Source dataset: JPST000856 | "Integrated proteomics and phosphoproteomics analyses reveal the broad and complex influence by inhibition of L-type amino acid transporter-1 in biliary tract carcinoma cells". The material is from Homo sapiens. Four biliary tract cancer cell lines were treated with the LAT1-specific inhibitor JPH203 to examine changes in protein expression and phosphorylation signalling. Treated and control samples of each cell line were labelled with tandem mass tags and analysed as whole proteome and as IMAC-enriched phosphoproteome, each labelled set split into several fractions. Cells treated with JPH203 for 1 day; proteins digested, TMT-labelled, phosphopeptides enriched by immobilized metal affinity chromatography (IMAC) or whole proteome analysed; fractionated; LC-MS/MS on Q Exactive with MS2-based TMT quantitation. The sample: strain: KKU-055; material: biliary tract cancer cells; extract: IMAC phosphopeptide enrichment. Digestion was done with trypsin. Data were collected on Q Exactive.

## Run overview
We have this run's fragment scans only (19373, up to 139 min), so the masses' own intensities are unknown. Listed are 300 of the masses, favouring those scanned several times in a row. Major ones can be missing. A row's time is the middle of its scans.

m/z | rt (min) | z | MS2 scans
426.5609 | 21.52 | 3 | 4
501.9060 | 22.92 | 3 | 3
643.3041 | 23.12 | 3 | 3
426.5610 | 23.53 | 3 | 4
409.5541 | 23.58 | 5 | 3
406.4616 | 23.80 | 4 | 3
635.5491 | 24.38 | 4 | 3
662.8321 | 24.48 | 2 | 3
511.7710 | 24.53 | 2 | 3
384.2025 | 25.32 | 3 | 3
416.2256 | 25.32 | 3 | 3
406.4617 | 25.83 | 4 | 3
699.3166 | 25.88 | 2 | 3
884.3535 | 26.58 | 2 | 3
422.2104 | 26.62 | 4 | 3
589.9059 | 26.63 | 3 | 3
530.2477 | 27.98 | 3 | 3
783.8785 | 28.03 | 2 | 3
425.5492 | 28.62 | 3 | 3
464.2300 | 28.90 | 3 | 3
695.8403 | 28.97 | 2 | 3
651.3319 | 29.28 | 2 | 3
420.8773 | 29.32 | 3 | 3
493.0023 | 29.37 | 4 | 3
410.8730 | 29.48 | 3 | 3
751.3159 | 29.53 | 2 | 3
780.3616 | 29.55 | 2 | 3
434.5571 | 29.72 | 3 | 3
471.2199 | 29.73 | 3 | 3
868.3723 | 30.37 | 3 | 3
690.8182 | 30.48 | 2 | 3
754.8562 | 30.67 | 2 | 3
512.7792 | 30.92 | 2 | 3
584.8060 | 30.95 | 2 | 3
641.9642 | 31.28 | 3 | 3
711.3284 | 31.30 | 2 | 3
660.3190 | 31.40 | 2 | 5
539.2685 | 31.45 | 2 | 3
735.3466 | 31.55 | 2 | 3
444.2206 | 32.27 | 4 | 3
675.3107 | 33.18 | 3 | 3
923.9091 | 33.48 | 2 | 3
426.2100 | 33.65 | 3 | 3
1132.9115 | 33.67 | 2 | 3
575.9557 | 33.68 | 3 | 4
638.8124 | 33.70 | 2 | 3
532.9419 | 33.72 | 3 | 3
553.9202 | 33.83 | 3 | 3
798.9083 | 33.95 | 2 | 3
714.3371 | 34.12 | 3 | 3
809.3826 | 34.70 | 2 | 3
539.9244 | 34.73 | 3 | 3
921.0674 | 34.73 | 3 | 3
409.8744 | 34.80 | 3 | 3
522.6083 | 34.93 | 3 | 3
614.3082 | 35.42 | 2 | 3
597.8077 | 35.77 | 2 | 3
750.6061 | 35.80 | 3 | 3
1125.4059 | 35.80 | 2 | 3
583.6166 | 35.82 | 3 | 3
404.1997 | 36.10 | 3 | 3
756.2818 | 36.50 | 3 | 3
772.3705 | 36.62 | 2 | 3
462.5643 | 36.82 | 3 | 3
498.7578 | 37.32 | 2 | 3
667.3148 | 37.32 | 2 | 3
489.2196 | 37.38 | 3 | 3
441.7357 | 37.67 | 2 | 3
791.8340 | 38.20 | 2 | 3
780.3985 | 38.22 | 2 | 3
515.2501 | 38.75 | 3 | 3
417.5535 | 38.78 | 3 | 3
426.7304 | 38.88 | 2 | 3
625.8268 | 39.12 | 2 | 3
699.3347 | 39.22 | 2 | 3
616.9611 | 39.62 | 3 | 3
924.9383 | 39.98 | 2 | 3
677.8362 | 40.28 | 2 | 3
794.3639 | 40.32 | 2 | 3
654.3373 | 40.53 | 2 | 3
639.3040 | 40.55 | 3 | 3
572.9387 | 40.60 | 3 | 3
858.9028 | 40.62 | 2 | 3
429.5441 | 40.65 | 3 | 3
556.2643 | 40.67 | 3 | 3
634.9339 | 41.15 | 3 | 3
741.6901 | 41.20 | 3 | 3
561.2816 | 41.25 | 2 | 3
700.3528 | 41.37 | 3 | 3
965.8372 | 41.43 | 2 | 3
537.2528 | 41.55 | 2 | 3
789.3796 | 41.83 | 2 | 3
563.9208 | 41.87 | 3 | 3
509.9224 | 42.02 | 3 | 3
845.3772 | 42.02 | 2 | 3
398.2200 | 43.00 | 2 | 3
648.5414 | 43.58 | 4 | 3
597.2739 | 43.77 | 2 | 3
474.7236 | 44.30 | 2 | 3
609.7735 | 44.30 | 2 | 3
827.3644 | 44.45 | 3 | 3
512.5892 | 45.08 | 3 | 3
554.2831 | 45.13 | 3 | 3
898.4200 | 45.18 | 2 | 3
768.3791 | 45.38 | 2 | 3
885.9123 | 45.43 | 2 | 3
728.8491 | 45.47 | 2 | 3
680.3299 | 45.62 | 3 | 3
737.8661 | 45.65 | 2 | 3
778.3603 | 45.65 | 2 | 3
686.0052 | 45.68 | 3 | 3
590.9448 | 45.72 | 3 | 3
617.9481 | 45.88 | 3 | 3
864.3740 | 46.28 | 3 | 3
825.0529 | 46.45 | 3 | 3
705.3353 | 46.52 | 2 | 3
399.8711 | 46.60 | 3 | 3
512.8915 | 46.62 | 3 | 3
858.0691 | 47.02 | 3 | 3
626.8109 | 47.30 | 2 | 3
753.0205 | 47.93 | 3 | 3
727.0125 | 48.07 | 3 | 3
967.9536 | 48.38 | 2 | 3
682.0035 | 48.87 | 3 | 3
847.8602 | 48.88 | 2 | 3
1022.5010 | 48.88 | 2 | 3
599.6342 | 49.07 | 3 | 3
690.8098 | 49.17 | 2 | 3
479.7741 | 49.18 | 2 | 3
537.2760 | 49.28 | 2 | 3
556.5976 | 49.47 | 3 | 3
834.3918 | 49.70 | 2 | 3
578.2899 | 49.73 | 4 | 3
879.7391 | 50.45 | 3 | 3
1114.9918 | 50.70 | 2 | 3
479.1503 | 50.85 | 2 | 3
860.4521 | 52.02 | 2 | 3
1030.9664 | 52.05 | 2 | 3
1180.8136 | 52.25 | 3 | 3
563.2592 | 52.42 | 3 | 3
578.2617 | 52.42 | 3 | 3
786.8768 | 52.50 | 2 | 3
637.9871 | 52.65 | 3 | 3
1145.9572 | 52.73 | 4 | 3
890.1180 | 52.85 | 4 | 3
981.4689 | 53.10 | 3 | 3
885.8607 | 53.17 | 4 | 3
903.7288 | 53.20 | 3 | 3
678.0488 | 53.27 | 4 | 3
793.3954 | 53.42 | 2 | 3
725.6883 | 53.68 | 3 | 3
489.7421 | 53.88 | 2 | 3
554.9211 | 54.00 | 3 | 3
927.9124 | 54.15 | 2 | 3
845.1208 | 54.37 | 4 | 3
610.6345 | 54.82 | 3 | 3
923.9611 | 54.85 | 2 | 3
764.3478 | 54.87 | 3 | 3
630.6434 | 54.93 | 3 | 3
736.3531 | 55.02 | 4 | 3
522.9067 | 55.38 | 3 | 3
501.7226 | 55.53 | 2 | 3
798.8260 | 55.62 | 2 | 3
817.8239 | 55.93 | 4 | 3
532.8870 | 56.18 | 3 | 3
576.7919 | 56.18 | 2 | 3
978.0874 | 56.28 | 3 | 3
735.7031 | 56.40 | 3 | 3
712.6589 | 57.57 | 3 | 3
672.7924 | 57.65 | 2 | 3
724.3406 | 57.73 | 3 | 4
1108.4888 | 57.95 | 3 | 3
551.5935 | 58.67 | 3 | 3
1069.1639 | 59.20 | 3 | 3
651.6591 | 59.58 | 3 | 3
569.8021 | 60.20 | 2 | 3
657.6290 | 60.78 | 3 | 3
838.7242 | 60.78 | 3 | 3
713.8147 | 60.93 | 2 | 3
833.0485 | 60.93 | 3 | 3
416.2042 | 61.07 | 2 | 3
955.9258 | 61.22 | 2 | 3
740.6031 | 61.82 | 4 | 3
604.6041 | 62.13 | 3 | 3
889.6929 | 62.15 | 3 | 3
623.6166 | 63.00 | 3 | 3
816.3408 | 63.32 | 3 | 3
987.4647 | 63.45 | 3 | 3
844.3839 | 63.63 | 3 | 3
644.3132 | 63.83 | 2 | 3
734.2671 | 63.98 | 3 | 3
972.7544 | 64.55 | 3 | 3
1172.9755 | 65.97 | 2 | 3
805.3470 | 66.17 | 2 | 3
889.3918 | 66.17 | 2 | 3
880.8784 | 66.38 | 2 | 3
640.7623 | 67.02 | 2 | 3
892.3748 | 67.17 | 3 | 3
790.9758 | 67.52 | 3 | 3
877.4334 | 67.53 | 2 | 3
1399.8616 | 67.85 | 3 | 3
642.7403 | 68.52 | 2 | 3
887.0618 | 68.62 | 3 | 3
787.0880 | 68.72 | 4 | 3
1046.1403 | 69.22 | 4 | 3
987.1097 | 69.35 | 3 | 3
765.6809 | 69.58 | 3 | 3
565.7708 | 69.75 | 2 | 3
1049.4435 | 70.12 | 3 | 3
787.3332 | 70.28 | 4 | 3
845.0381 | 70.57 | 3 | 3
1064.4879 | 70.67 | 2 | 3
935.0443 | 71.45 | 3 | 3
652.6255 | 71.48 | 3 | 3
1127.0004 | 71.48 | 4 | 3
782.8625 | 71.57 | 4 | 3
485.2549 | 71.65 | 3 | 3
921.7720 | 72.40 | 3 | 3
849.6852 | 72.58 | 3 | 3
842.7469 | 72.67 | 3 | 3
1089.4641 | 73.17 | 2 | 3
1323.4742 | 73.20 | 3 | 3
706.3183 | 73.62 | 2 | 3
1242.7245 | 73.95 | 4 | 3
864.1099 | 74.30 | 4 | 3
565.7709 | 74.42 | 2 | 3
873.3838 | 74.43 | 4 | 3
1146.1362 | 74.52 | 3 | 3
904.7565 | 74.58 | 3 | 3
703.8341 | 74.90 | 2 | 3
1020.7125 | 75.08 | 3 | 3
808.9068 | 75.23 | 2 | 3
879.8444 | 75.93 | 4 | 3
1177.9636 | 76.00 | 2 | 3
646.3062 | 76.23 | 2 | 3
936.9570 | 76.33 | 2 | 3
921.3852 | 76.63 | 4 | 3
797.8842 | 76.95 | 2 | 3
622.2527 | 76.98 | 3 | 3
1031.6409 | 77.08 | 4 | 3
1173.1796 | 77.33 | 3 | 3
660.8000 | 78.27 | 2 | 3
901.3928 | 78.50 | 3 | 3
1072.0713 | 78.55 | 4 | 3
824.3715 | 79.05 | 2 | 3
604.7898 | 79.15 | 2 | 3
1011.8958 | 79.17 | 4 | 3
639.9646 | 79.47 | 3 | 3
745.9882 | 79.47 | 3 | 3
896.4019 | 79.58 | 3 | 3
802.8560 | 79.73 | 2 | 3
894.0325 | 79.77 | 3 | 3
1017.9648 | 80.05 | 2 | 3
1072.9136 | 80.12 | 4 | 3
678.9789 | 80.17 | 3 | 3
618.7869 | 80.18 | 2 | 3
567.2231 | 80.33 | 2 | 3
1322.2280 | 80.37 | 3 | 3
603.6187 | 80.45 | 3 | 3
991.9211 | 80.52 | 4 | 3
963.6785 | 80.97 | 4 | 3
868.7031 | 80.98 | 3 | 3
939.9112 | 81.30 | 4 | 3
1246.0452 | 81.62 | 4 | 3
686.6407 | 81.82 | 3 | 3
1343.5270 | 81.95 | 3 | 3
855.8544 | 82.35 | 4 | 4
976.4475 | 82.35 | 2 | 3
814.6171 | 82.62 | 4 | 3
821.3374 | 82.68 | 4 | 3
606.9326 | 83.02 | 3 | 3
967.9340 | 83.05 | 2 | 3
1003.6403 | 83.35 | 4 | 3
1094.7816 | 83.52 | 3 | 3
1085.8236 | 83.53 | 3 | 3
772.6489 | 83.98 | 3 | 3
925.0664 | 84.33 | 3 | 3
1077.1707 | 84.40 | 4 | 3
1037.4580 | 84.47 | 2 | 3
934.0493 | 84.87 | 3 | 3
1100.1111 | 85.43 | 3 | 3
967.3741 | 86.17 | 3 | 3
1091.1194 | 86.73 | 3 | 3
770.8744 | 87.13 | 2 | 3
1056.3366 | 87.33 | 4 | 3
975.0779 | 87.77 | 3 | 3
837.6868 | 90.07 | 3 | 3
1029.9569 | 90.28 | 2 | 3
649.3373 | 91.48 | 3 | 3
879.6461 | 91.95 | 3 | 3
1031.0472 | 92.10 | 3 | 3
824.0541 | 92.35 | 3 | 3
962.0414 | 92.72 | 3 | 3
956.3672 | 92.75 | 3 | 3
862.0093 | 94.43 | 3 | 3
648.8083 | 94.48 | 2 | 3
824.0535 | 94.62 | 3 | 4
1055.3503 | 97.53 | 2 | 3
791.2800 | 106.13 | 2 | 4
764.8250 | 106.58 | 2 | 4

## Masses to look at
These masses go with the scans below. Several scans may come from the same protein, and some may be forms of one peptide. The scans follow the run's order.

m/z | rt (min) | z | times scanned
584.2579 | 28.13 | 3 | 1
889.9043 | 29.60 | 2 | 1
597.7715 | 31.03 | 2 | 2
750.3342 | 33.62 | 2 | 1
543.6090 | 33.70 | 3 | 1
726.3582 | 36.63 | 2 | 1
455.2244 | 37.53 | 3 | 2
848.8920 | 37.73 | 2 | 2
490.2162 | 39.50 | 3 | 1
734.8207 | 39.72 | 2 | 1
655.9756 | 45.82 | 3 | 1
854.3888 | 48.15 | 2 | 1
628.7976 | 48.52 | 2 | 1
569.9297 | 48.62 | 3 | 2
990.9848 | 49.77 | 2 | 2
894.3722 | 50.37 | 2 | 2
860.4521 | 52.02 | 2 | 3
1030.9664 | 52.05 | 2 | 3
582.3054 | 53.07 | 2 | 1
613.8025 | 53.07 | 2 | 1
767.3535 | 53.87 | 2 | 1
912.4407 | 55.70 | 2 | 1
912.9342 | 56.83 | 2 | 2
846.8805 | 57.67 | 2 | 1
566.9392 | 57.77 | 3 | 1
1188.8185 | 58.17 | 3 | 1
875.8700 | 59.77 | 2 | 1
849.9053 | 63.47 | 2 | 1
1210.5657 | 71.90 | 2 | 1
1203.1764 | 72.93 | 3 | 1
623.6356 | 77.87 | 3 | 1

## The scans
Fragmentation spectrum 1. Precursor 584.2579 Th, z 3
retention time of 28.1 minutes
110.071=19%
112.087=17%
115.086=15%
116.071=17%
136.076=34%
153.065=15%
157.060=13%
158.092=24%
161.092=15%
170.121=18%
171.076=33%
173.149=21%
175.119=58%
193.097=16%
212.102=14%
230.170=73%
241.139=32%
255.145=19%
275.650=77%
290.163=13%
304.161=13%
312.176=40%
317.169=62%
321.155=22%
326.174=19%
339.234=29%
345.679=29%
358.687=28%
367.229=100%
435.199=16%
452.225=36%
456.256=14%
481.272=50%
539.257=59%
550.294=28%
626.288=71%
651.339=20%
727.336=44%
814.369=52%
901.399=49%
Labelled peaks: y1 (175.119) | y4 (452.225) | y5 (539.257) | y6 (626.288) | y7 (727.336) | y8 (814.369) | y9 (901.399) | b1 (367.229) | b2 (481.272) | b2^2+ (241.139) | y1-NH3 (158.092) | y2-NH3 (321.155) | y4-NH3 (435.199) | b3-H3PO4 (550.294) | b3-H3PO4^2+ (275.650) | b4-H3PO4 (651.339) | b4-H3PO4^2+ (326.174) | a1 (339.234) | imm. H (110.071) | imm. R-NH3 (112.087) | imm. Y (136.076) | intact tag (230.170)
Proposed sequence: [+229.1629]-HNS[+79.9663]TTSSTSSGGYR
Assignment confidence: high, 95%
Source protein: Abl interactor 1 (ABI1, Q8IZP0)

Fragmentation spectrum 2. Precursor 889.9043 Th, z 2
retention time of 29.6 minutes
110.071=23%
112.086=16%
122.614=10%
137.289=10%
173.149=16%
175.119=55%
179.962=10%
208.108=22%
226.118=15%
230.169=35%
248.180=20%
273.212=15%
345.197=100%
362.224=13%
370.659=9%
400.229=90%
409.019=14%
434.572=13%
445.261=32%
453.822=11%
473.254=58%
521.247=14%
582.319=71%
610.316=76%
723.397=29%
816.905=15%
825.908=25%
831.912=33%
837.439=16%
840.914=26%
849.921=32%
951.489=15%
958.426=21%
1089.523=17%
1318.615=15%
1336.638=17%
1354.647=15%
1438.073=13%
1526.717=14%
Labelled peaks: y1 (175.119) | y3 (400.229) | b1 (345.197) | b2 (473.254) | b3 (610.316) | b4 (723.397) | b5 (837.439) | b6 (951.489) | y9-H3PO4 (958.426) | y12-H3PO4 (1336.638) | a2 (445.261) | a3 (582.319) | p-H3PO4^2+ (840.914) | internal PQ (226.118) | imm. H (110.071) | imm. R-NH3 (112.086) | intact tag (230.169)
Proposed sequence: [+229.1629]-DQHLNNSSSS[+79.9663]PQR
Assignment confidence: moderate, 70%
Could also be: [+229.1629]-DQHLNNSS[+79.9663]SSPQR (very low, 10%); [+229.1629]-DQHLNNSSS[+79.9663]SPQR (very low, 10%); [+229.1629]-DQHLNNS[+79.9663]SSSPQR (very low, 5%)
The site of the modification is ambiguous.
Source protein: Pericentriolar material 1 protein (PCM1, Q15154)

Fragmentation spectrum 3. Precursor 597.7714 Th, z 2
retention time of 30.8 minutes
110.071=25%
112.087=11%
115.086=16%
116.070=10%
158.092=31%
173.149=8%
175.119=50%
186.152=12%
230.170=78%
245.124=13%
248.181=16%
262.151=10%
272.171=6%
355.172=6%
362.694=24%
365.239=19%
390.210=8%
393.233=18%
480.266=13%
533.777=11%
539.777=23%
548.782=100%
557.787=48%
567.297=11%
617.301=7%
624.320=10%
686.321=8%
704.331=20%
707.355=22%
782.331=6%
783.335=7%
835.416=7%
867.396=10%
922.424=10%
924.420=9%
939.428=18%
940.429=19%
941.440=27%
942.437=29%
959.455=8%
Labelled peaks: y1 (175.119) | y2 (262.151) | y3 (390.210) | b1 (393.233) | b2 (480.266) | b3 (567.297) | b4 (624.320) | y1-NH3 (158.092) | y2-NH3 (245.124) | y6-H3PO4 (617.301) | y7-H3PO4 (704.331) | b5-H3PO4 (707.355) | b6-H3PO4 (835.416) | a1 (365.239) | p-H3PO4^2+ (548.782) | imm. R-NH3 (112.087) | intact tag (230.170)
Proposed sequence: [+229.1629]-YSSGT[+79.9663]QSR
Assignment confidence: very high, 98%
Source protein: Adhesion G protein-coupled receptor L2 (ADGRL2, O95490)

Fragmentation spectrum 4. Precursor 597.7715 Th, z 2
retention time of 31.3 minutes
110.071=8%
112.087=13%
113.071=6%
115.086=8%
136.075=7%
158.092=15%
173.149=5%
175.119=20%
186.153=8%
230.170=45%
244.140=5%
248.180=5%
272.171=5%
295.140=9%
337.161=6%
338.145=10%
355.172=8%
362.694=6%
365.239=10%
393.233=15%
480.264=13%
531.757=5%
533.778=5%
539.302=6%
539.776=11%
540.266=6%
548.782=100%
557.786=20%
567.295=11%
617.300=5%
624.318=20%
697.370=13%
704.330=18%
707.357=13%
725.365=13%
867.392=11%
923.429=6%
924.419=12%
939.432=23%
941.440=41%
The same precursor as scan 3. A modification may sit on another residue here, which would move the fragments between the two sites. Recurring here: that scan's b1, b2, b3, b4 and y1.
Labelled peaks: y1 (175.119) | b1 (393.233) | b2 (480.264) | b3 (567.295) | b4 (624.318) | b5 (725.365) | y1-NH3 (158.092) | y2-H3PO4 (244.140) | y6-H3PO4 (617.300) | y7-H3PO4 (704.330) | b5-H2O (707.357) | a1 (365.239) | a3 (539.302) | a5 (697.370) | p-H3PO4^2+ (548.782) | imm. R-NH3 (112.087) | imm. Y (136.075) | intact tag (230.170)
Proposed sequence: [+229.1629]-YSSGTQS[+79.9663]R
Assignment confidence: very high, 98%
Source protein: Adhesion G protein-coupled receptor L2 (ADGRL2, O95490)

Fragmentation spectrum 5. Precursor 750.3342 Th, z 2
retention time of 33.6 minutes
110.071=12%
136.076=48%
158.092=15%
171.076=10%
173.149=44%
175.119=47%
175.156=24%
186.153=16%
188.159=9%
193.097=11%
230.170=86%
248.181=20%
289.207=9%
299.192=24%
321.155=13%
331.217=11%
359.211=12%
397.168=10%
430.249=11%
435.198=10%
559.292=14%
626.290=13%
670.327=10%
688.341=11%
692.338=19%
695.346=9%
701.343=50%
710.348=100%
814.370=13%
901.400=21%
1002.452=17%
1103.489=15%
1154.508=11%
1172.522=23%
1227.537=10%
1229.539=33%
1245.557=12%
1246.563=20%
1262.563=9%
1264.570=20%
Against scan 1, this peptide measures about 251.10 Da lighter. Shared peaks include that scan's y1, y6, y8 and y9.
Labelled peaks: y1 (175.119) | y6 (626.290) | y8 (814.370) | y9 (901.400) | y10 (1002.452) | y11 (1103.489) | b1 (397.168) | y1-NH3 (158.092) | y2-NH3 (321.155) | y4-NH3 (435.198) | p-H3PO4^2+ (701.343) | imm. Y (136.076) | intact tag (230.170)
Proposed sequence: [+229.1629]-S[+79.9663]TTSSTSSGGYR
Assignment confidence: very high, 99%
Source protein: Abl interactor 1 (ABI1, Q8IZP0)

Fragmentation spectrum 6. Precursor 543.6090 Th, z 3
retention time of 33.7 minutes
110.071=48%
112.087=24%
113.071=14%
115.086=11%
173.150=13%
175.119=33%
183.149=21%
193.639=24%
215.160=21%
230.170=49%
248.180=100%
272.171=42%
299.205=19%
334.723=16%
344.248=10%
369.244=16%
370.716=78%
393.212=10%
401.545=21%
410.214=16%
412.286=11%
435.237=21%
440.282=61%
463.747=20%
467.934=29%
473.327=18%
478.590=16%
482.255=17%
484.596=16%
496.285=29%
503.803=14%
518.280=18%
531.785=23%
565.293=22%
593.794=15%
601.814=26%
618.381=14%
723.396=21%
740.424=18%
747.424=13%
Labelled peaks: b1^2+ (193.639) | b5 (740.424) | b5^2+ (370.716) | b6^2+ (435.237) | b7^2+ (463.747) | b2-NH3 (440.282) | b5-NH3 (723.396) | b9-NH3^2+ (601.814) | imm. H (110.071) | imm. R-NH3 (112.087) | intact tag (230.170)
Proposed sequence: [+229.1629]-RAPADEGHRPLT[+79.9663]
Assignment confidence: high, 90%
Source protein: Small integral membrane protein 13 (SMIM13, P0DJ93)

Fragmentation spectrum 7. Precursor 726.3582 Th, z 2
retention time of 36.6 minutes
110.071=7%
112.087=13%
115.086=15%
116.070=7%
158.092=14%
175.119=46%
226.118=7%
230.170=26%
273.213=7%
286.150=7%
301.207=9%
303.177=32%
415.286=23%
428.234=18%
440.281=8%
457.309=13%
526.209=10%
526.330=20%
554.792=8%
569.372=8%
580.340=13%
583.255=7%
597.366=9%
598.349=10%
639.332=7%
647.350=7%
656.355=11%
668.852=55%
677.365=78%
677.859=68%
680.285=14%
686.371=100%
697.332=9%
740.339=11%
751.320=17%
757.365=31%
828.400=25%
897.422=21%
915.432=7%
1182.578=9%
Labelled peaks: y1 (175.119) | y3 (303.177) | y7 (757.365) | y8 (828.400) | b1 (301.207) | b2 (457.309) | y1-NH3 (158.092) | y3-NH3 (286.150) | y7-NH3 (740.339) | y9-H3PO4 (897.422) | b2-NH3 (440.281) | b3-H3PO4 (526.330) | b4-H3PO4 (597.366) | b9-H3PO4^2+ (554.792) | a1 (273.213) | p-H3PO4^2+ (677.365) | internal PPMEGA (583.255) | imm. R-NH3 (112.087) | intact tag (230.170)
Proposed sequence: [+229.1629]-ARS[+79.9663]APPMEGAR
Assignment confidence: very high, 99%
Source protein: Prostate tumor-overexpressed gene 1 protein (PTOV1, Q86YD1)

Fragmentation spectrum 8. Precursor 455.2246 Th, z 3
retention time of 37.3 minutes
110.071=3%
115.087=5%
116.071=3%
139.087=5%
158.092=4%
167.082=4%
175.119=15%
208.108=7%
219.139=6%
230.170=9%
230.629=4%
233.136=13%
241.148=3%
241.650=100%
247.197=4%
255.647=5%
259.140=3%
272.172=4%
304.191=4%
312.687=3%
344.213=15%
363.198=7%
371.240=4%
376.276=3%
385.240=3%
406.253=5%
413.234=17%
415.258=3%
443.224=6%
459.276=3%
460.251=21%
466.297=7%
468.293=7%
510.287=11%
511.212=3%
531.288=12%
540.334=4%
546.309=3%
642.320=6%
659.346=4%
Labelled peaks: y1 (175.119) | y3 (363.198) | y4 (460.251) | y4^2+ (230.629) | y5 (531.288) | y6 (659.346) | b1 (344.213) | b2 (511.212) | y1-NH3 (158.092) | y2-NH3 (259.140) | y4-NH3 (443.224) | y6-NH3 (642.320) | b2-H3PO4 (413.234) | b3-H3PO4 (510.287) | intact tag (230.170)
Proposed sequence: [+229.1629]-NS[+79.9663]PPQAPSTR
Assignment confidence: very high, 99%
Source protein: Serine/threonine-protein kinase 11-interacting protein (STK11IP, Q8N1F8)

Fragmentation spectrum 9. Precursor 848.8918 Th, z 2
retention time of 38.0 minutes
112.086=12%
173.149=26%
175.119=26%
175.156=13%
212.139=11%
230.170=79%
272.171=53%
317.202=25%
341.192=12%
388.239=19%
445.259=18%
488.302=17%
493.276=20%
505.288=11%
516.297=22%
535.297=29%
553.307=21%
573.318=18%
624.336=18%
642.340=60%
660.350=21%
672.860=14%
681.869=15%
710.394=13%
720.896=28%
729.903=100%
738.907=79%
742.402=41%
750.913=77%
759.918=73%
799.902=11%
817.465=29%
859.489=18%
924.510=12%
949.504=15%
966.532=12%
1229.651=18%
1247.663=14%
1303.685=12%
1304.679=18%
Labelled peaks: y1 (175.119) | y2 (272.171) | b1 (317.202) | b2 (388.239) | b3 (445.259) | b4 (516.297) | b5 (573.318) | y3-H3PO4 (341.192) | y5-H3PO4 (535.297) | y8-H3PO4 (859.489) | b6-H3PO4 (642.340) | b9-H3PO4 (966.532) | a4 (488.302) | p-H3PO4^2+ (799.902) | imm. R-NH3 (112.086) | intact tag (230.170)
Proposed sequence: [+229.1629]-SAGAGS[+79.9663]PARPPS[+79.9663]PR
Assignment confidence: very high, 99%
Source protein: U7 snRNA-associated Sm-like protein LSm11 (LSM11, P83369)

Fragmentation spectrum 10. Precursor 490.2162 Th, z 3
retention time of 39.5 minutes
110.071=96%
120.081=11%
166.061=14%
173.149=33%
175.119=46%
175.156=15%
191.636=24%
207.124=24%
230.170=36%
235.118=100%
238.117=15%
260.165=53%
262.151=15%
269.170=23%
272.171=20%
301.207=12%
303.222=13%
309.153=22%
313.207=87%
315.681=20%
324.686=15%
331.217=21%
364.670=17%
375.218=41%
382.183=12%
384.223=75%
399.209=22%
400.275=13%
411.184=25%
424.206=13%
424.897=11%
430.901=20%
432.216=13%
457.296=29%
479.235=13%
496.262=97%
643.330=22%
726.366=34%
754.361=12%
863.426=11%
Labelled peaks: y1 (175.119) | y2 (262.151) | y3 (399.209) | y4 (496.262) | y5 (643.330) | b1 (411.184) | y3-NH3 (382.183) | y4-NH3 (479.235) | y6-H3PO4 (726.366) | y7-H3PO4 (863.426) | y7-H3PO4^2+ (432.216) | b4-H3PO4^2+ (364.670) | imm. H (110.071) | imm. F (120.081) | intact tag (230.170)
Proposed sequence: [+229.1629]-T[+79.9663]PHT[+79.9663]FPHSR
Assignment confidence: very high, 99%
Source protein: Pericentriolar material 1 protein (PCM1, Q15154)

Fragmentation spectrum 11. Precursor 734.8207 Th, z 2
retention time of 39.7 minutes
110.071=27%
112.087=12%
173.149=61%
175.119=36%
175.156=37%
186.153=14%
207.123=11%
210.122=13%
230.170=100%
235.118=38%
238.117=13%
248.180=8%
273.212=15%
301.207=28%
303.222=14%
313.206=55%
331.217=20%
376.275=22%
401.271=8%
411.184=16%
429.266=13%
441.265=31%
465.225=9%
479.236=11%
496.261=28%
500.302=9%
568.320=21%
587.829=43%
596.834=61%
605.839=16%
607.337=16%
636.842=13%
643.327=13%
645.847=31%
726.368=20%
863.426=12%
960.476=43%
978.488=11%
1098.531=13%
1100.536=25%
The same neutral mass as scan 10, in a different charge state and at about the same time. The peaks in common include that scan's b1, y1, y4 and y5.
Labelled peaks: y1 (175.119) | y4 (496.261) | y5 (643.327) | b1 (411.184) | y4-NH3 (479.236) | y6-H3PO4 (726.368) | y7-H3PO4 (863.426) | y8-H3PO4 (960.476) | imm. H (110.071) | imm. R-NH3 (112.087) | intact tag (230.170)
Proposed sequence: [+229.1629]-T[+79.9663]PHT[+79.9663]FPHSR
Assignment confidence: very high, 99%
Source protein: Pericentriolar material 1 protein (PCM1, Q15154)

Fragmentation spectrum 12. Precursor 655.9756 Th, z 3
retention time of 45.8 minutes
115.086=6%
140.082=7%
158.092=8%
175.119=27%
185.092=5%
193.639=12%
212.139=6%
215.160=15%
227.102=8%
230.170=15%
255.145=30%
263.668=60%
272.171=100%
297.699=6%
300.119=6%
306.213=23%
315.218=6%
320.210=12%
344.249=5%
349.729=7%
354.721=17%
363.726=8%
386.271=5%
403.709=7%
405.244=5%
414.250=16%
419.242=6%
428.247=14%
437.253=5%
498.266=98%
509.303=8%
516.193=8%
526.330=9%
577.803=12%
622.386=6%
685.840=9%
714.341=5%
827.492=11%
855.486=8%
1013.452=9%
Labelled peaks: y1 (175.119) | y2 (272.171) | y4 (498.266) | y6 (714.341) | y9 (1013.452) | b1 (386.271) | b1^2+ (193.639) | y1-NH3 (158.092) | y2-NH3 (255.145) | b3-H3PO4 (526.330) | b3-H3PO4^2+ (263.668) | b4-H3PO4^2+ (320.210) | b5-H3PO4^2+ (363.726) | b5-H2O^2+ (403.709) | b6-H3PO4 (855.486) | b6-H3PO4^2+ (428.247) | b9-H3PO4^2+ (577.803) | b11-H3PO4^2+ (685.840) | internal PS (185.092) | internal EP (227.102) | internal PSD (300.119) | internal PSDTD (516.193) | intact tag (230.170)
Proposed sequence: [+229.1629]-RAS[+79.9663]ISEPSDTDPEPR
Assignment confidence: very high, 99%
Source protein: Serine/threonine-protein kinase 11-interacting protein (STK11IP, Q8N1F8)

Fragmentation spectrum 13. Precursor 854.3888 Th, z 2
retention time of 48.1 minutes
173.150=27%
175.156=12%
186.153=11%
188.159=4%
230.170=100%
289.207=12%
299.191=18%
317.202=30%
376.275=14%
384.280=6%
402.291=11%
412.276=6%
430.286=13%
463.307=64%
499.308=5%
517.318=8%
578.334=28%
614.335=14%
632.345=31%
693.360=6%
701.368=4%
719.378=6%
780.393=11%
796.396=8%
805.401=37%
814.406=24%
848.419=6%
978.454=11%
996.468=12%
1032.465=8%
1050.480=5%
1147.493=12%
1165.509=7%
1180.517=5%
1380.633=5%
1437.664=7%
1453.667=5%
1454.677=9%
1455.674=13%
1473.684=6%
Labelled peaks: y1 (376.275) | y2 (463.307) | y3 (578.334) | y4 (693.360) | b1 (317.202) | b2 (430.286) | b3 (517.318) | b4 (632.345) | b5 (719.378) | b6 (848.419) | y7-H3PO4 (978.454) | y9-H3PO4 (1180.517) | b2-H2O (412.276) | b3-H2O (499.308) | b4-H2O (614.335) | b5-H2O (701.368) | b8-H3PO4 (1032.465) | b9-H3PO4 (1147.493) | a1 (289.207) | a2 (402.291) | p-H3PO4^2+ (805.401) | intact tag (230.170)
Proposed sequence: [+229.1629]-SLSDSES[+79.9663]DDSK[+229.1629]
Assignment confidence: high, 85%
Could also be: [+229.1629]-SLSDS[+79.9663]ESDDSK[+229.1629] (very low, 10%)
The site of the modification is ambiguous.
Source protein: Chromobox protein homolog 3 (CBX3, Q13185)

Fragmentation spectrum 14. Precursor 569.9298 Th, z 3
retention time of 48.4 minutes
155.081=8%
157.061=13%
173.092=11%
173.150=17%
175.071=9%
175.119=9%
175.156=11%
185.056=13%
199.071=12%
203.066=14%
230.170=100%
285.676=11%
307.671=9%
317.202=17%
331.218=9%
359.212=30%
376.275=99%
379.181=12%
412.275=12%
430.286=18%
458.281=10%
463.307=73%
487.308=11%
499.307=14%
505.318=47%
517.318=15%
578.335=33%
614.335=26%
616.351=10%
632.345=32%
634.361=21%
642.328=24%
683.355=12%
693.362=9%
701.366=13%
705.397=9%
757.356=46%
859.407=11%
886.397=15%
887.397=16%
Same neutral mass as scan 13, at another charge and at about the same time. A modification may sit on another residue here, which would move the fragments between the two sites. The peaks in common include that scan's b1, b2, b3, b4, y1, y2, y3 and y4.
Labelled peaks: y1 (376.275) | y2 (463.307) | y3 (578.335) | y4 (693.362) | b1 (317.202) | b2 (430.286) | b3 (517.318) | b4 (632.345) | b2-H2O (412.275) | b3-H2O (499.307) | b4-H2O (614.335) | b5-H3PO4 (701.366) | internal SD-CO (175.071) | internal SD-H2O (185.056) | internal SD (203.066) | intact tag (230.170)
Proposed sequence: [+229.1629]-SLSDS[+79.9663]ESDDSK[+229.1629]
Assignment confidence: moderate, 65%
Could also be: [+229.1629]-SLSDSES[+79.9663]DDSK[+229.1629] (very low, 30%)
The site of the modification is ambiguous.
Source protein: Chromobox protein homolog 3 (CBX3, Q13185)

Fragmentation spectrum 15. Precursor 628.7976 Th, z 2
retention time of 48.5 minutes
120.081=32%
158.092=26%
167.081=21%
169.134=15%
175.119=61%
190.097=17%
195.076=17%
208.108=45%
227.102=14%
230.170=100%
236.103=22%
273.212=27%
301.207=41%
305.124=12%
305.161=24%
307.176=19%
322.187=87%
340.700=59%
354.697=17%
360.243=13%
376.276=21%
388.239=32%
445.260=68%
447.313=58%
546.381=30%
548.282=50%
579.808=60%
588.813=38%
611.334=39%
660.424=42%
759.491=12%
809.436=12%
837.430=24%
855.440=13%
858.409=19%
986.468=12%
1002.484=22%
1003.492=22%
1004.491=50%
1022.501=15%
Labelled peaks: y1 (175.119) | y2 (322.187) | y4 (548.282) | b1 (301.207) | b2 (388.239) | b3 (445.260) | y1-NH3 (158.092) | y2-NH3 (305.161) | y8-H3PO4 (858.409) | b5-H3PO4 (611.334) | b7-H3PO4 (837.430) | a1 (273.212) | a2 (360.243) | p-H3PO4^2+ (579.808) | internal PE (227.102) | imm. F (120.081) | intact tag (230.170)
Proposed sequence: [+229.1629]-ASGPS[+79.9663]PEFR
Assignment confidence: very high, 99%
Source protein: Zinc finger protein 275 (ZNF275, Q9NSD4)

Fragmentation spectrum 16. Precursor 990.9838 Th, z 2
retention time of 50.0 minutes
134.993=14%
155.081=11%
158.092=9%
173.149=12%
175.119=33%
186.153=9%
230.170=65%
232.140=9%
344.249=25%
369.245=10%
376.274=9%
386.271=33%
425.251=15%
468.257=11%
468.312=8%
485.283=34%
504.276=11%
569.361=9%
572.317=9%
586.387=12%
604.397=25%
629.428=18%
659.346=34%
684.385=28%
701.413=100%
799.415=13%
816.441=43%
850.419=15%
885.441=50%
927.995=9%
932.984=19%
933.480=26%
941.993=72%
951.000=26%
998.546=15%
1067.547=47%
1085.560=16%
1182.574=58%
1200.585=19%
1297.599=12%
Labelled peaks: y1 (175.119) | y2 (232.140) | y5 (485.283) | y6 (572.317) | y7 (659.346) | y9 (885.441) | b1 (386.271) | b3 (586.387) | y1-NH3 (158.092) | y5-NH3 (468.257) | y11-H3PO4 (1067.547) | y12-H3PO4 (1182.574) | b2-NH3 (468.312) | b3-NH3 (569.361) | intact tag (230.170)
Proposed sequence: [+229.1629]-RVTNDIS[+79.9663]PESSPGVGR as its M+1 isotope
Assignment confidence: low, 50%
Could also be: [+229.1629]-RVT[+79.9663]N[+0.9840]DISPESSPGVGR (low, 45%)
Source protein: Pericentriolar material 1 protein (PCM1, Q15154)

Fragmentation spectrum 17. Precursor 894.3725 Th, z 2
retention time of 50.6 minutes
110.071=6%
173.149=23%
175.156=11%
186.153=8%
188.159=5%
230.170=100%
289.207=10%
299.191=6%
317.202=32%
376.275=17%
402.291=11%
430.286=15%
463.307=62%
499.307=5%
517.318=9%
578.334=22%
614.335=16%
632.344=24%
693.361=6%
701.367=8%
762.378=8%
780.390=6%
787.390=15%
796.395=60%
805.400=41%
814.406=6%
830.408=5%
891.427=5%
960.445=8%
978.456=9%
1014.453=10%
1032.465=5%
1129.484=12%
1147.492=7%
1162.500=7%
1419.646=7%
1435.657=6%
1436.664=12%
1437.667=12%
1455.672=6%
Compared with scan 13, this peptide measures about 79.97 Da heavier. The peaks in common include scan 13's b1, b2, b3, b4, y1, y2, y3 and y4.
Labelled peaks: y1 (376.275) | y2 (463.307) | y3 (578.334) | y4 (693.361) | b1 (317.202) | b2 (430.286) | b3 (517.318) | b4 (632.344) | y5-H3PO4 (762.378) | y6-H3PO4 (891.427) | b3-H2O (499.307) | b4-H2O (614.335) | b5-H3PO4 (701.367) | b6-H3PO4 (830.408) | a1 (289.207) | a2 (402.291) | intact tag (230.170)
Proposed sequence: [+229.1629]-SLSDS[+79.9663]ES[+79.9663]DDSK[+229.1629]
Assignment confidence: high, 95%
Source protein: Chromobox protein homolog 3 (CBX3, Q13185)

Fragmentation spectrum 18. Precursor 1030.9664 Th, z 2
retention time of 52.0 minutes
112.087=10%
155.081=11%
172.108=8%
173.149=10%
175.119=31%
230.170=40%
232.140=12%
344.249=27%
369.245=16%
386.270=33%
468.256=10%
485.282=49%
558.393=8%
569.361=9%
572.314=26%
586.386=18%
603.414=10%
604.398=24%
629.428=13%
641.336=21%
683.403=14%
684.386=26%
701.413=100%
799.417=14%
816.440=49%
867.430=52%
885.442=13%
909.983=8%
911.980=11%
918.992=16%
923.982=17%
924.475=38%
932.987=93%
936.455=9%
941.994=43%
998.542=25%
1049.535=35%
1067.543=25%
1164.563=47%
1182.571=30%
Labelled peaks: y1 (175.119) | y2 (232.140) | y5 (485.282) | y6 (572.314) | y9 (885.442) | b1 (386.270) | y5-NH3 (468.256) | y7-H2O (641.336) | y9-H2O (867.430) | y11-H3PO4 (1067.543) | y12-H3PO4 (1182.571) | b4-H3PO4 (683.403) | imm. R-NH3 (112.087) | intact tag (230.170)
Proposed sequence: [+229.1629]-RVT[+79.9663]N[+0.9840]DIS[+79.9663]PESSPGVGR
Assignment confidence: moderate, 75%
Could also be: [+229.1629]-RVTNDIS[+79.9663]PES[+79.9663]SPGVGR as its M+1 isotope (very low, 10%)
Source protein: Pericentriolar material 1 protein (PCM1, Q15154)

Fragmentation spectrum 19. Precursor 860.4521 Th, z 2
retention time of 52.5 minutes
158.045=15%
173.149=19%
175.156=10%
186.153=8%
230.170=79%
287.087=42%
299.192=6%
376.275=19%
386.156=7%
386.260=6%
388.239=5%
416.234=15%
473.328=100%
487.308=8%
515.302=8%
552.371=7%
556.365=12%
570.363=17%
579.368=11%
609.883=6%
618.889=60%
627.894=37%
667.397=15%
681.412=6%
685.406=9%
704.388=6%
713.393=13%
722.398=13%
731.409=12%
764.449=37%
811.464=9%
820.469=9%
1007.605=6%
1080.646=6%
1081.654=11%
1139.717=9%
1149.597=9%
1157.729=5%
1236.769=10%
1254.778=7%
Labelled peaks: nothing assigned
Proposed sequence: no reliable match

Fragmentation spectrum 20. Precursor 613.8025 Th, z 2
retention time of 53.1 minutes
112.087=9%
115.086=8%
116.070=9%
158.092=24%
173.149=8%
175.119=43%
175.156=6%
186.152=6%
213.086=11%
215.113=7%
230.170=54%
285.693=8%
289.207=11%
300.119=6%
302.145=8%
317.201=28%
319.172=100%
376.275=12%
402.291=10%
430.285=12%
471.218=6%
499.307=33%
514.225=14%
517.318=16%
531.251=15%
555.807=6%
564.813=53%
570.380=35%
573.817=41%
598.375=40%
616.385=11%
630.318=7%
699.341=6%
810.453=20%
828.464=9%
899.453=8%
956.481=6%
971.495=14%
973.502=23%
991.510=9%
Labelled peaks: y1 (175.119) | y3 (319.172) | y5 (531.251) | y6 (630.318) | b1 (317.201) | b2 (430.285) | y1-NH3 (158.092) | y2-NH3 (215.113) | y3-NH3 (302.145) | y5-NH3 (514.225) | y7-H3PO4 (699.341) | b3-H3PO4 (499.307) | b4-H3PO4 (598.375) | b6-H3PO4 (810.453) | a1 (289.207) | a2 (402.291) | p-H3PO4^2+ (564.813) | internal PD (213.086) | internal PDS (300.119) | imm. R-NH3 (112.087) | intact tag (230.170)
Proposed sequence: [+229.1629]-SLS[+79.9663]VPDSGR
Assignment confidence: very high, 99%
Source protein: GRB10-interacting GYF protein 1 (GIGYF1, O75420)

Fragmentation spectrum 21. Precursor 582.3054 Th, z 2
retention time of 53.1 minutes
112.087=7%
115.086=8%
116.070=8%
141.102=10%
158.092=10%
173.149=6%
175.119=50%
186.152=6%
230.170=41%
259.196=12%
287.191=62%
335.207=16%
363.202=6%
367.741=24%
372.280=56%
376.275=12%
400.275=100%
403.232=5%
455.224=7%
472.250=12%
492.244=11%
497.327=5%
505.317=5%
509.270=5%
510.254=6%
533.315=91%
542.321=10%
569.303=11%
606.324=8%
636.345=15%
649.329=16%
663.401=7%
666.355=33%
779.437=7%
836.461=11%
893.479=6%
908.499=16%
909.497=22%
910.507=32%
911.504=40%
Labelled peaks: y1 (175.119) | y3 (403.232) | b1 (287.191) | b2 (400.275) | b3 (497.327) | y1-NH3 (158.092) | y4-H3PO4 (472.250) | y5-H3PO4 (569.303) | y6-H3PO4 (666.355) | y7-H3PO4 (779.437) | b5-H3PO4 (663.401) | a1 (259.196) | a2 (372.280) | p-H3PO4^2+ (533.315) | imm. R-NH3 (112.087) | intact tag (230.170)
Proposed sequence: [+229.1629]-GLPPS[+79.9663]VER
Assignment confidence: very high, 99%
Source protein: RNA binding motif protein, X-linked-like-1 (RBMXL1, Q96E39)

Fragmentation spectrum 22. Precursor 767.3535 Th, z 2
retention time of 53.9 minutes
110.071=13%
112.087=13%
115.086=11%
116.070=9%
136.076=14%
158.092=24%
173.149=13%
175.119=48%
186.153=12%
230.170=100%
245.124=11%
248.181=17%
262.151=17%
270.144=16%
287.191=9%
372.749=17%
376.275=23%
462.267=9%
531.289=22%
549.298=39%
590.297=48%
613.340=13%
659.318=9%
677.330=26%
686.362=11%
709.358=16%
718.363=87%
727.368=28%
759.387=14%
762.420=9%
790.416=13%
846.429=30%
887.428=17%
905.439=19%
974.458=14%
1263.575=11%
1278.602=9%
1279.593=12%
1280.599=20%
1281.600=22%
Labelled peaks: y1 (175.119) | y2 (262.151) | y4 (462.267) | b1 (287.191) | b4 (590.297) | b5 (677.330) | b6 (790.416) | b7 (905.439) | y1-NH3 (158.092) | y2-NH3 (245.124) | y5-H3PO4 (531.289) | y8-H3PO4 (846.429) | b5-H2O (659.318) | b7-H2O (887.428) | b8-H3PO4 (974.458) | a6 (762.420) | p-H3PO4^2+ (718.363) | imm. R-NH3 (112.087) | intact tag (230.170)
Proposed sequence: [+229.1629]-GSTDSLDS[+79.9663]LSSR
Assignment confidence: very high, 98%
Source protein: Neurabin-1 (PPP1R9A, Q9ULJ8)

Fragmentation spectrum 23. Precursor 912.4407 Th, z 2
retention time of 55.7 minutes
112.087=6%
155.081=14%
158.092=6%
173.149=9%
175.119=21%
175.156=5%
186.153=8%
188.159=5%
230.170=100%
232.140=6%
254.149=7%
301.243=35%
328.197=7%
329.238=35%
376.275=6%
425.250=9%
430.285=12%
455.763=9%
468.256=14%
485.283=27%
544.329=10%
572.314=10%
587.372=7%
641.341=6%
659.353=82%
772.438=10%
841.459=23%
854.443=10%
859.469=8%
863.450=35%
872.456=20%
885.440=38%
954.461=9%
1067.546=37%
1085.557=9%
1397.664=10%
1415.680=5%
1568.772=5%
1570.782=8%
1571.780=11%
Labelled peaks: y1 (175.119) | y2 (232.140) | y5 (485.283) | y6 (572.314) | b1 (329.238) | b2 (430.285) | b3 (544.329) | b4 (659.353) | b5 (772.438) | b6 (859.469) | b8 (1085.557) | y1-NH3 (158.092) | y5-NH3 (468.256) | y10-H3PO4 (954.461) | y14-H3PO4 (1397.664) | b4-H2O (641.341) | b6-H2O (841.459) | b8-H2O (1067.546) | a1 (301.243) | p-H3PO4^2+ (863.450) | internal PG (155.081) | internal PGV (254.149) | imm. R-NH3 (112.087) | intact tag (230.170)
Proposed sequence: [+229.1629]-VTNDISPES[+79.9663]SPGVGR
Assignment confidence: moderate, 70%
Could also be: [+229.1629]-VTNDISPESS[+79.9663]PGVGR (very low, 20%); [+229.1629]-VTNDIS[+79.9663]PESSPGVGR (very low, 5%)
The site of the modification is ambiguous.
Source protein: Pericentriolar material 1 protein (PCM1, Q15154)

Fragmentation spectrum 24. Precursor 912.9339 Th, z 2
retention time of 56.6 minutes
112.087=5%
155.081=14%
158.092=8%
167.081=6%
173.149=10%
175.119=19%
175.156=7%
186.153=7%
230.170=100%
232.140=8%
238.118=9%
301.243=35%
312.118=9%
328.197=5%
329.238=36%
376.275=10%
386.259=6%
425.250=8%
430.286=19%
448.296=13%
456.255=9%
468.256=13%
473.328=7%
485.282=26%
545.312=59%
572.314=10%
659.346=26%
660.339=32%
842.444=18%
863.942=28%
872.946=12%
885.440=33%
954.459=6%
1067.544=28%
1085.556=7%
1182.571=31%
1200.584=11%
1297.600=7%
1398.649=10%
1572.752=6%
Labelled peaks: y1 (175.119) | y2 (232.140) | y5 (485.282) | y6 (572.314) | y9 (885.440) | b1 (329.238) | b2 (430.286) | y1-NH3 (158.092) | y5-NH3 (468.256) | y10-H3PO4 (954.459) | y12-H3PO4 (1182.571) | a1 (301.243) | internal PG (155.081) | imm. R-NH3 (112.087) | intact tag (230.170)
Proposed sequence: [+229.1629]-VTNDIS[+79.9663]PESSPGVGR as its M+1 isotope
Assignment confidence: low, 50%
Could also be: [+229.1629]-VT[+79.9663]N[+0.9840]DISPESSPGVGR (low, 50%)
Source protein: Pericentriolar material 1 protein (PCM1, Q15154)

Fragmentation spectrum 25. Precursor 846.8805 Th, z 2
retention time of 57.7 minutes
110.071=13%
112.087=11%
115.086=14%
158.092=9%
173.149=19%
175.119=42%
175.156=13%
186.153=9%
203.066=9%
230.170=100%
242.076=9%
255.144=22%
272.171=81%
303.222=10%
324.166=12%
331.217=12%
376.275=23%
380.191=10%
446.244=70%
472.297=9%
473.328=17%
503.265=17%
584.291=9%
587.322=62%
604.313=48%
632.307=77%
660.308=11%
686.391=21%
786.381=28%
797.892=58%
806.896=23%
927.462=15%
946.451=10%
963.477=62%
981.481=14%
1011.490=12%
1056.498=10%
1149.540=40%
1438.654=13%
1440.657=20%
Labelled peaks: y1 (175.119) | y2 (272.171) | b1 (331.217) | b2 (446.244) | b3 (503.265) | b4 (632.307) | b6 (786.381) | b8 (1011.490) | y1-NH3 (158.092) | y2-NH3 (255.144) | y5-H3PO4 (584.291) | y9-H3PO4 (963.477) | y11-H3PO4 (1149.540) | a1 (303.222) | a4 (604.313) | p-H3PO4^2+ (797.892) | internal PGPQ (380.191) | imm. R-NH3 (112.087) | intact tag (230.170)
Proposed sequence: [+229.1629]-TDGEPGPQGWS[+79.9663]PR
Assignment confidence: very high, 99%
Source protein: dCTP pyrophosphatase 1 (DCTPP1, Q9H773)

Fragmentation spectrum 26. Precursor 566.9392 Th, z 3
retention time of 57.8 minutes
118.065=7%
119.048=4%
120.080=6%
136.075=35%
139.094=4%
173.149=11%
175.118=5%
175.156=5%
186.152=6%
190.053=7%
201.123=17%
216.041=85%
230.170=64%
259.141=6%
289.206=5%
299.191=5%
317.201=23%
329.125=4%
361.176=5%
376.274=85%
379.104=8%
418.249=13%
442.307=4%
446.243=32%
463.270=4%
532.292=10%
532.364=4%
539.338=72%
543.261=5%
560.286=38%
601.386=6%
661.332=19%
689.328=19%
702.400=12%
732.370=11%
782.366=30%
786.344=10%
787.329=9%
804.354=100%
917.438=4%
Labelled peaks: y1 (376.274) | y2 (539.338) | y3 (782.366) | b1 (317.201) | b2 (446.243) | b3 (560.286) | b4 (689.328) | b5 (804.354) | b6 (917.438) | b3-NH3 (543.261) | b5-H2O (786.344) | b5-NH3 (787.329) | a1 (289.206) | a2 (418.249) | a3 (532.292) | a4 (661.332) | imm. Y (136.075) | imm. Y(ph) (216.041) | intact tag (230.170)
Proposed sequence: [+229.1629]-SENEDIY[+79.9663]YK[+229.1629]
Assignment confidence: very high, 99%
Source protein: Adhesion G protein-coupled receptor L2 (ADGRL2, O95490)

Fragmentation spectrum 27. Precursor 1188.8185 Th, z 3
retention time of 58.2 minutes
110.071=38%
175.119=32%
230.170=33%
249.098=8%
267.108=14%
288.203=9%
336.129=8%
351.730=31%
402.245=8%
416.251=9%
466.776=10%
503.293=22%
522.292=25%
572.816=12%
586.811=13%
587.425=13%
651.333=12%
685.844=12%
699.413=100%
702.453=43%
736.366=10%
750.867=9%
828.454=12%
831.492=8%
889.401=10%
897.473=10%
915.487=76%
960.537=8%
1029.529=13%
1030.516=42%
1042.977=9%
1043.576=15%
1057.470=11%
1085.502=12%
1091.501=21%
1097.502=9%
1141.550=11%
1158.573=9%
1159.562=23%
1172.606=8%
Labelled peaks: y1 (175.119) | y2 (288.203) | y3 (402.245) | y4 (503.293) | y6 (699.413) | y7 (828.454) | y8 (915.487) | y9 (1029.529) | y10 (1158.573) | b1 (587.425) | b2 (702.453) | b2^2+ (351.730) | b3 (831.492) | b3^2+ (416.251) | b4 (960.537) | b5 (1141.550) | y8-H2O (897.473) | b5-H3PO4 (1043.576) | b5-H3PO4^2+ (522.292) | b6-H3PO4 (1172.606) | b6-H3PO4^2+ (586.811) | b7-H3PO4^2+ (651.333) | internal EH-H2O (249.098) | internal EH (267.108) | imm. H (110.071) | intact tag (230.170)
Proposed sequence: [+229.1629]-K[+229.1629]DEET[+79.9663]EESEY[+79.9663]DS[+79.9663]EHENSEPVTNIR
Assignment confidence: low, 40%
Could also be: [+229.1629]-K[+229.1629]DEET[+79.9663]EES[+79.9663]EYDS[+79.9663]EHENSEPVTNIR (very low, 30%); [+229.1629]-K[+229.1629]DEET[+79.9663]EES[+79.9663]EY[+79.9663]DSEHENSEPVTNIR (very low, 25%)
The site of the modification is ambiguous.
Source protein: Pericentriolar material 1 protein (PCM1, Q15154)

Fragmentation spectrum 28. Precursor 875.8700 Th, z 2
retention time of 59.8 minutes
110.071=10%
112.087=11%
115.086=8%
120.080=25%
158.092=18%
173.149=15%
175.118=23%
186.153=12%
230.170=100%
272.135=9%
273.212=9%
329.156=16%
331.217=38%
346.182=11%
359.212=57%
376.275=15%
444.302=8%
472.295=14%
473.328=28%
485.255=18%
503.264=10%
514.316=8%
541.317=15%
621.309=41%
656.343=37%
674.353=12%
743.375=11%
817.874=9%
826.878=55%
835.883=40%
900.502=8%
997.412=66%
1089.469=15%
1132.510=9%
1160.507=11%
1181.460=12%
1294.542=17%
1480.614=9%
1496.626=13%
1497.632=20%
Labelled peaks: y1 (175.118) | y4 (346.182) | y7 (621.309) | y10 (997.412) | b1 (359.212) | b2 (472.295) | y1-NH3 (158.092) | y3-NH3 (272.135) | y4-NH3 (329.156) | y12-H3PO4 (1181.460) | y13-H3PO4 (1294.542) | b3-H3PO4 (541.317) | b4-H3PO4 (656.343) | b5-H3PO4 (743.375) | b8-H3PO4 (1089.469) | b9-H3PO4 (1160.507) | a1 (331.217) | a2 (444.302) | p-H3PO4^2+ (826.878) | imm. R-NH3 (112.087) | imm. F (120.080) | intact tag (230.170)
Proposed sequence: [+229.1629]-ELS[+79.9663]DSC[+57.0215]EGAFGGGR
Assignment confidence: high, 95%
Source protein: Serine/threonine-protein kinase WNK2 (WNK2, Q9Y3S1)

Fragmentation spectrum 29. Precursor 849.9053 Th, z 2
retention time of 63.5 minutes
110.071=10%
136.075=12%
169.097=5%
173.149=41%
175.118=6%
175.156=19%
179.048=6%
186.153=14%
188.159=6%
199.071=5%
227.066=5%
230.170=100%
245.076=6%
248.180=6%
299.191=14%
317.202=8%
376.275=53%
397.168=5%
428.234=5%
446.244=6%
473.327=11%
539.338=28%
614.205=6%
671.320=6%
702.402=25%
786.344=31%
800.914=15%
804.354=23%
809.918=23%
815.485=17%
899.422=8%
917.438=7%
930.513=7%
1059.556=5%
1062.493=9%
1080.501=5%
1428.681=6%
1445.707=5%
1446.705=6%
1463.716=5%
Labelled peaks: y1 (376.275) | y2 (539.338) | y3 (702.402) | y4 (815.485) | y5 (930.513) | y6 (1059.556) | b1 (397.168) | b2-H3PO4 (428.234) | b4-H3PO4 (671.320) | b5-H3PO4 (786.344) | b6-H3PO4 (899.422) | b7-H3PO4 (1062.493) | p-H3PO4^2+ (800.914) | imm. Y (136.075) | intact tag (230.170)
Proposed sequence: [+229.1629]-S[+79.9663]ENEDIYYK[+229.1629]
Assignment confidence: very high, 99%
Source protein: Adhesion G protein-coupled receptor L2 (ADGRL2, O95490)

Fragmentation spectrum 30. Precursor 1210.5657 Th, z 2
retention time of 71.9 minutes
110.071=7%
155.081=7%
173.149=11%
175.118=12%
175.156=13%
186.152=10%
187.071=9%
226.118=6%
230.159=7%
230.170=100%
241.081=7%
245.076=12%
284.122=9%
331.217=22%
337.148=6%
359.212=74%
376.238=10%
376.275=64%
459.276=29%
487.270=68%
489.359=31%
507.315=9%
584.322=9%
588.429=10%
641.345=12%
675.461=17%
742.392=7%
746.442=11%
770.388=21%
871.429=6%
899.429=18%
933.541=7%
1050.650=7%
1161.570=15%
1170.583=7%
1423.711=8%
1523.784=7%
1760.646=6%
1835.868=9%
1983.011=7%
Labelled peaks: y1 (376.275) | y2 (489.359) | y3 (588.429) | y4 (675.461) | y6 (933.541) | b1 (359.212) | b2 (487.270) | b3 (584.322) | b4 (641.345) | b5 (770.388) | b6 (899.429) | y10-H3PO4 (1423.711) | y14-H3PO4 (1835.868) | a1 (331.217) | a2 (459.276) | a5 (742.392) | a6 (871.429) | p-H3PO4^2+ (1161.570) | internal PG (155.081) | internal GE (187.071) | internal QP (226.118) | internal PGE (284.122) | intact tag (230.170)
Proposed sequence: [+229.1629]-EQPGEEYS[+79.9663]EEEESVLK[+229.1629]
Assignment confidence: very high, 98%
Source protein: Serine/threonine-protein kinase Nek1 (NEK1, Q96PY6)

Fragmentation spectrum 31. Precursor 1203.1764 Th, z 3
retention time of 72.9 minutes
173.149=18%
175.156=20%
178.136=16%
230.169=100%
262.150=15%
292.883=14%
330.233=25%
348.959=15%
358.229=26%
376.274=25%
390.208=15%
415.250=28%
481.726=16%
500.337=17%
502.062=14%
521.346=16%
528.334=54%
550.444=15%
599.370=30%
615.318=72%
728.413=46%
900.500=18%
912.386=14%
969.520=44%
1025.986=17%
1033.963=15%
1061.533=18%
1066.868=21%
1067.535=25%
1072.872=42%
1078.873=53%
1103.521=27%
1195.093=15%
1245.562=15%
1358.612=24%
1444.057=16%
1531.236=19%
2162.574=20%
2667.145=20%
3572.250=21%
Labelled peaks: y2 (262.150) | y3 (390.208) | y5 (615.318) | y9 (1103.521) | b1 (358.229) | b2 (415.250) | b3 (528.334) | b4 (599.370) | b5 (728.413) | b7 (900.500) | y12-H3PO4 (1358.612) | b8-H3PO4 (969.520) | a1 (330.233) | a3 (500.337) | intact tag (230.169)
Proposed sequence: [+229.1629]-QGLAETAS[+79.9663]PVAVS[+79.9663]LRS[+79.9663]DGS[+79.9663]ENLC[+57.0215]TPQQSR
Assignment confidence: moderate, 70%
Could also be: [+229.1629]-QGLAETAS[+79.9663]PVAVS[+79.9663]LRS[+79.9663]DGSENLC[+57.0215]T[+79.9663]PQQSR (very low, 15%)
The site of the modification is ambiguous.
Source protein: Pericentriolar material 1 protein (PCM1, Q15154)

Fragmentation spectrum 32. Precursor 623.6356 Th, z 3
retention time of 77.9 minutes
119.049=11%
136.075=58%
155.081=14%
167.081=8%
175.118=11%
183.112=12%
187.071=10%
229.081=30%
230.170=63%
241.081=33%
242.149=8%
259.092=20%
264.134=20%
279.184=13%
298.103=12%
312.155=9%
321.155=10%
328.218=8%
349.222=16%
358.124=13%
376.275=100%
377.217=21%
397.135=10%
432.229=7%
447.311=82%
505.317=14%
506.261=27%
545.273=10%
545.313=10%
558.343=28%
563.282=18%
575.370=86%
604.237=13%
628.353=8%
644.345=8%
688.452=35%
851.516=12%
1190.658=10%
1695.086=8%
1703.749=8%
Labelled peaks: y1 (376.275) | y2 (447.311) | y3 (575.370) | y4 (688.452) | y5 (851.516) | b2 (229.081) | b3 (358.124) | y3-NH3 (558.343) | b4-H2O (397.135) | internal GP (155.081) | internal EG (187.071) | internal EE-H2O (241.081) | internal IQ (242.149) | internal EE (259.092) | internal PPS[+79.9663]LE (604.237) | imm. Y (136.075) | intact tag (230.170)
Proposed sequence: [+42.0106]-GEEGPPS[+79.9663]LEYIQAK[+229.1629]
Assignment confidence: very high, 98%
Source protein: Phosphatidylinositol-3,5-bisphosphate 3-phosphatase MTMR4 (MTMR4, Q9NYA4)

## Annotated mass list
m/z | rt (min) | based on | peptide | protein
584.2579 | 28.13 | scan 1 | [+229.1629]-HNS[+79.9663]TTSSTSSGGYR | ABI1
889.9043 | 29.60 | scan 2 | [+229.1629]-DQHLNNSSSS[+79.9663]PQR (site uncertain) | PCM1
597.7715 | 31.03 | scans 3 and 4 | [+229.1629]-YSSGT[+79.9663]QSR | ADGRL2
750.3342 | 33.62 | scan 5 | [+229.1629]-S[+79.9663]TTSSTSSGGYR | ABI1
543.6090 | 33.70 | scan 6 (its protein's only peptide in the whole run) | [+229.1629]-RAPADEGHRPLT[+79.9663] | SMIM13 (rests on one peptide)
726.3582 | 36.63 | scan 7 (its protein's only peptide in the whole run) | [+229.1629]-ARS[+79.9663]APPMEGAR | PTOV1 (rests on one peptide)
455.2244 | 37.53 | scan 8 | [+229.1629]-NS[+79.9663]PPQAPSTR | STK11IP
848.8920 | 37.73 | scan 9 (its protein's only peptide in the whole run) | [+229.1629]-SAGAGS[+79.9663]PARPPS[+79.9663]PR | LSM11 (rests on one peptide)
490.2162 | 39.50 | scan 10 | [+229.1629]-T[+79.9663]PHT[+79.9663]FPHSR | PCM1
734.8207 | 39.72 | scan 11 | [+229.1629]-T[+79.9663]PHT[+79.9663]FPHSR | PCM1
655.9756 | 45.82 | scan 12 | [+229.1629]-RAS[+79.9663]ISEPSDTDPEPR | STK11IP
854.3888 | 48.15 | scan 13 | [+229.1629]-SLSDSES[+79.9663]DDSK[+229.1629] (site uncertain) | CBX3
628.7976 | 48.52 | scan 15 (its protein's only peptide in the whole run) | [+229.1629]-ASGPS[+79.9663]PEFR | ZNF275 (rests on one peptide)
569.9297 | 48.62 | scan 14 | [+229.1629]-SLSDS[+79.9663]ESDDSK[+229.1629] (site uncertain) | CBX3
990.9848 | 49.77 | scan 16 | [+229.1629]-RVTNDIS[+79.9663]PESSPGVGR as its M+1 isotope (modification uncertain) | PCM1
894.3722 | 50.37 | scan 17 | [+229.1629]-SLSDS[+79.9663]ES[+79.9663]DDSK[+229.1629] | CBX3
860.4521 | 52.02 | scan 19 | not assigned | -
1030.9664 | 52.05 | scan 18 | [+229.1629]-RVT[+79.9663]N[+0.9840]DIS[+79.9663]PESSPGVGR (modification uncertain) | PCM1
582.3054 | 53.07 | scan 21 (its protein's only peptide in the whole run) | [+229.1629]-GLPPS[+79.9663]VER | RBMXL1 (rests on one peptide)
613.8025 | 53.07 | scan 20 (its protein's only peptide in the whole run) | [+229.1629]-SLS[+79.9663]VPDSGR | GIGYF1 (rests on one peptide)
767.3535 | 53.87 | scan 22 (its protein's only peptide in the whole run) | [+229.1629]-GSTDSLDS[+79.9663]LSSR | PPP1R9A (rests on one peptide)
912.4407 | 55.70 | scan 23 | [+229.1629]-VTNDISPES[+79.9663]SPGVGR (site uncertain) | PCM1
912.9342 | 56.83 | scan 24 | [+229.1629]-VTNDIS[+79.9663]PESSPGVGR as its M+1 isotope (modification uncertain) | PCM1
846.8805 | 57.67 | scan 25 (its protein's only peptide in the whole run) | [+229.1629]-TDGEPGPQGWS[+79.9663]PR | DCTPP1 (rests on one peptide)
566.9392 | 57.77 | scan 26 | [+229.1629]-SENEDIY[+79.9663]YK[+229.1629] | ADGRL2
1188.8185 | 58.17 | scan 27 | [+229.1629]-K[+229.1629]DEET[+79.9663]EESEY[+79.9663]DS[+79.9663]EHENSEPVTNIR (site uncertain) | PCM1
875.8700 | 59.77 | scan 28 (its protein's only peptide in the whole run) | [+229.1629]-ELS[+79.9663]DSC[+57.0215]EGAFGGGR | WNK2 (rests on one peptide)
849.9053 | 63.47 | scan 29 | [+229.1629]-S[+79.9663]ENEDIYYK[+229.1629] | ADGRL2
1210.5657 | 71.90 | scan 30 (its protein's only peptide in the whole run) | [+229.1629]-EQPGEEYS[+79.9663]EEEESVLK[+229.1629] | NEK1 (rests on one peptide)
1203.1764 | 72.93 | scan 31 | [+229.1629]-QGLAETAS[+79.9663]PVAVS[+79.9663]LRS[+79.9663]DGS[+79.9663]ENLC[+57.0215]TPQQSR (site uncertain) | PCM1
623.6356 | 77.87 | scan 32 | [+42.0106]-GEEGPPS[+79.9663]LEYIQAK[+229.1629] | MTMR4

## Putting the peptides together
- Scans 1 and 5: 2 peptides of Abl interactor 1 (ABI1, Q8IZP0). These scans cover residues 321-334 of its 508 residues.
- Scans 2, 10, 11, 16, 18, 23, 24, 27 and 31: 6 peptides of Pericentriolar material 1 protein (PCM1, Q15154). These scans cover residues 59-74, 79-87, 422-434, 526-549 and 854-882 of its 2024 residues.
- Scans 3, 4, 26 and 29: 2 peptides of Adhesion G protein-coupled receptor L2 (ADGRL2, O95490). These scans cover residues 1128-1135 and 1400-1408 of its 1459 residues.
- Scans 8 and 12: 2 peptides of Serine/threonine-protein kinase 11-interacting protein (STK11IP, Q8N1F8). These scans cover residues 385-399 and 760-769 of its 1088 residues.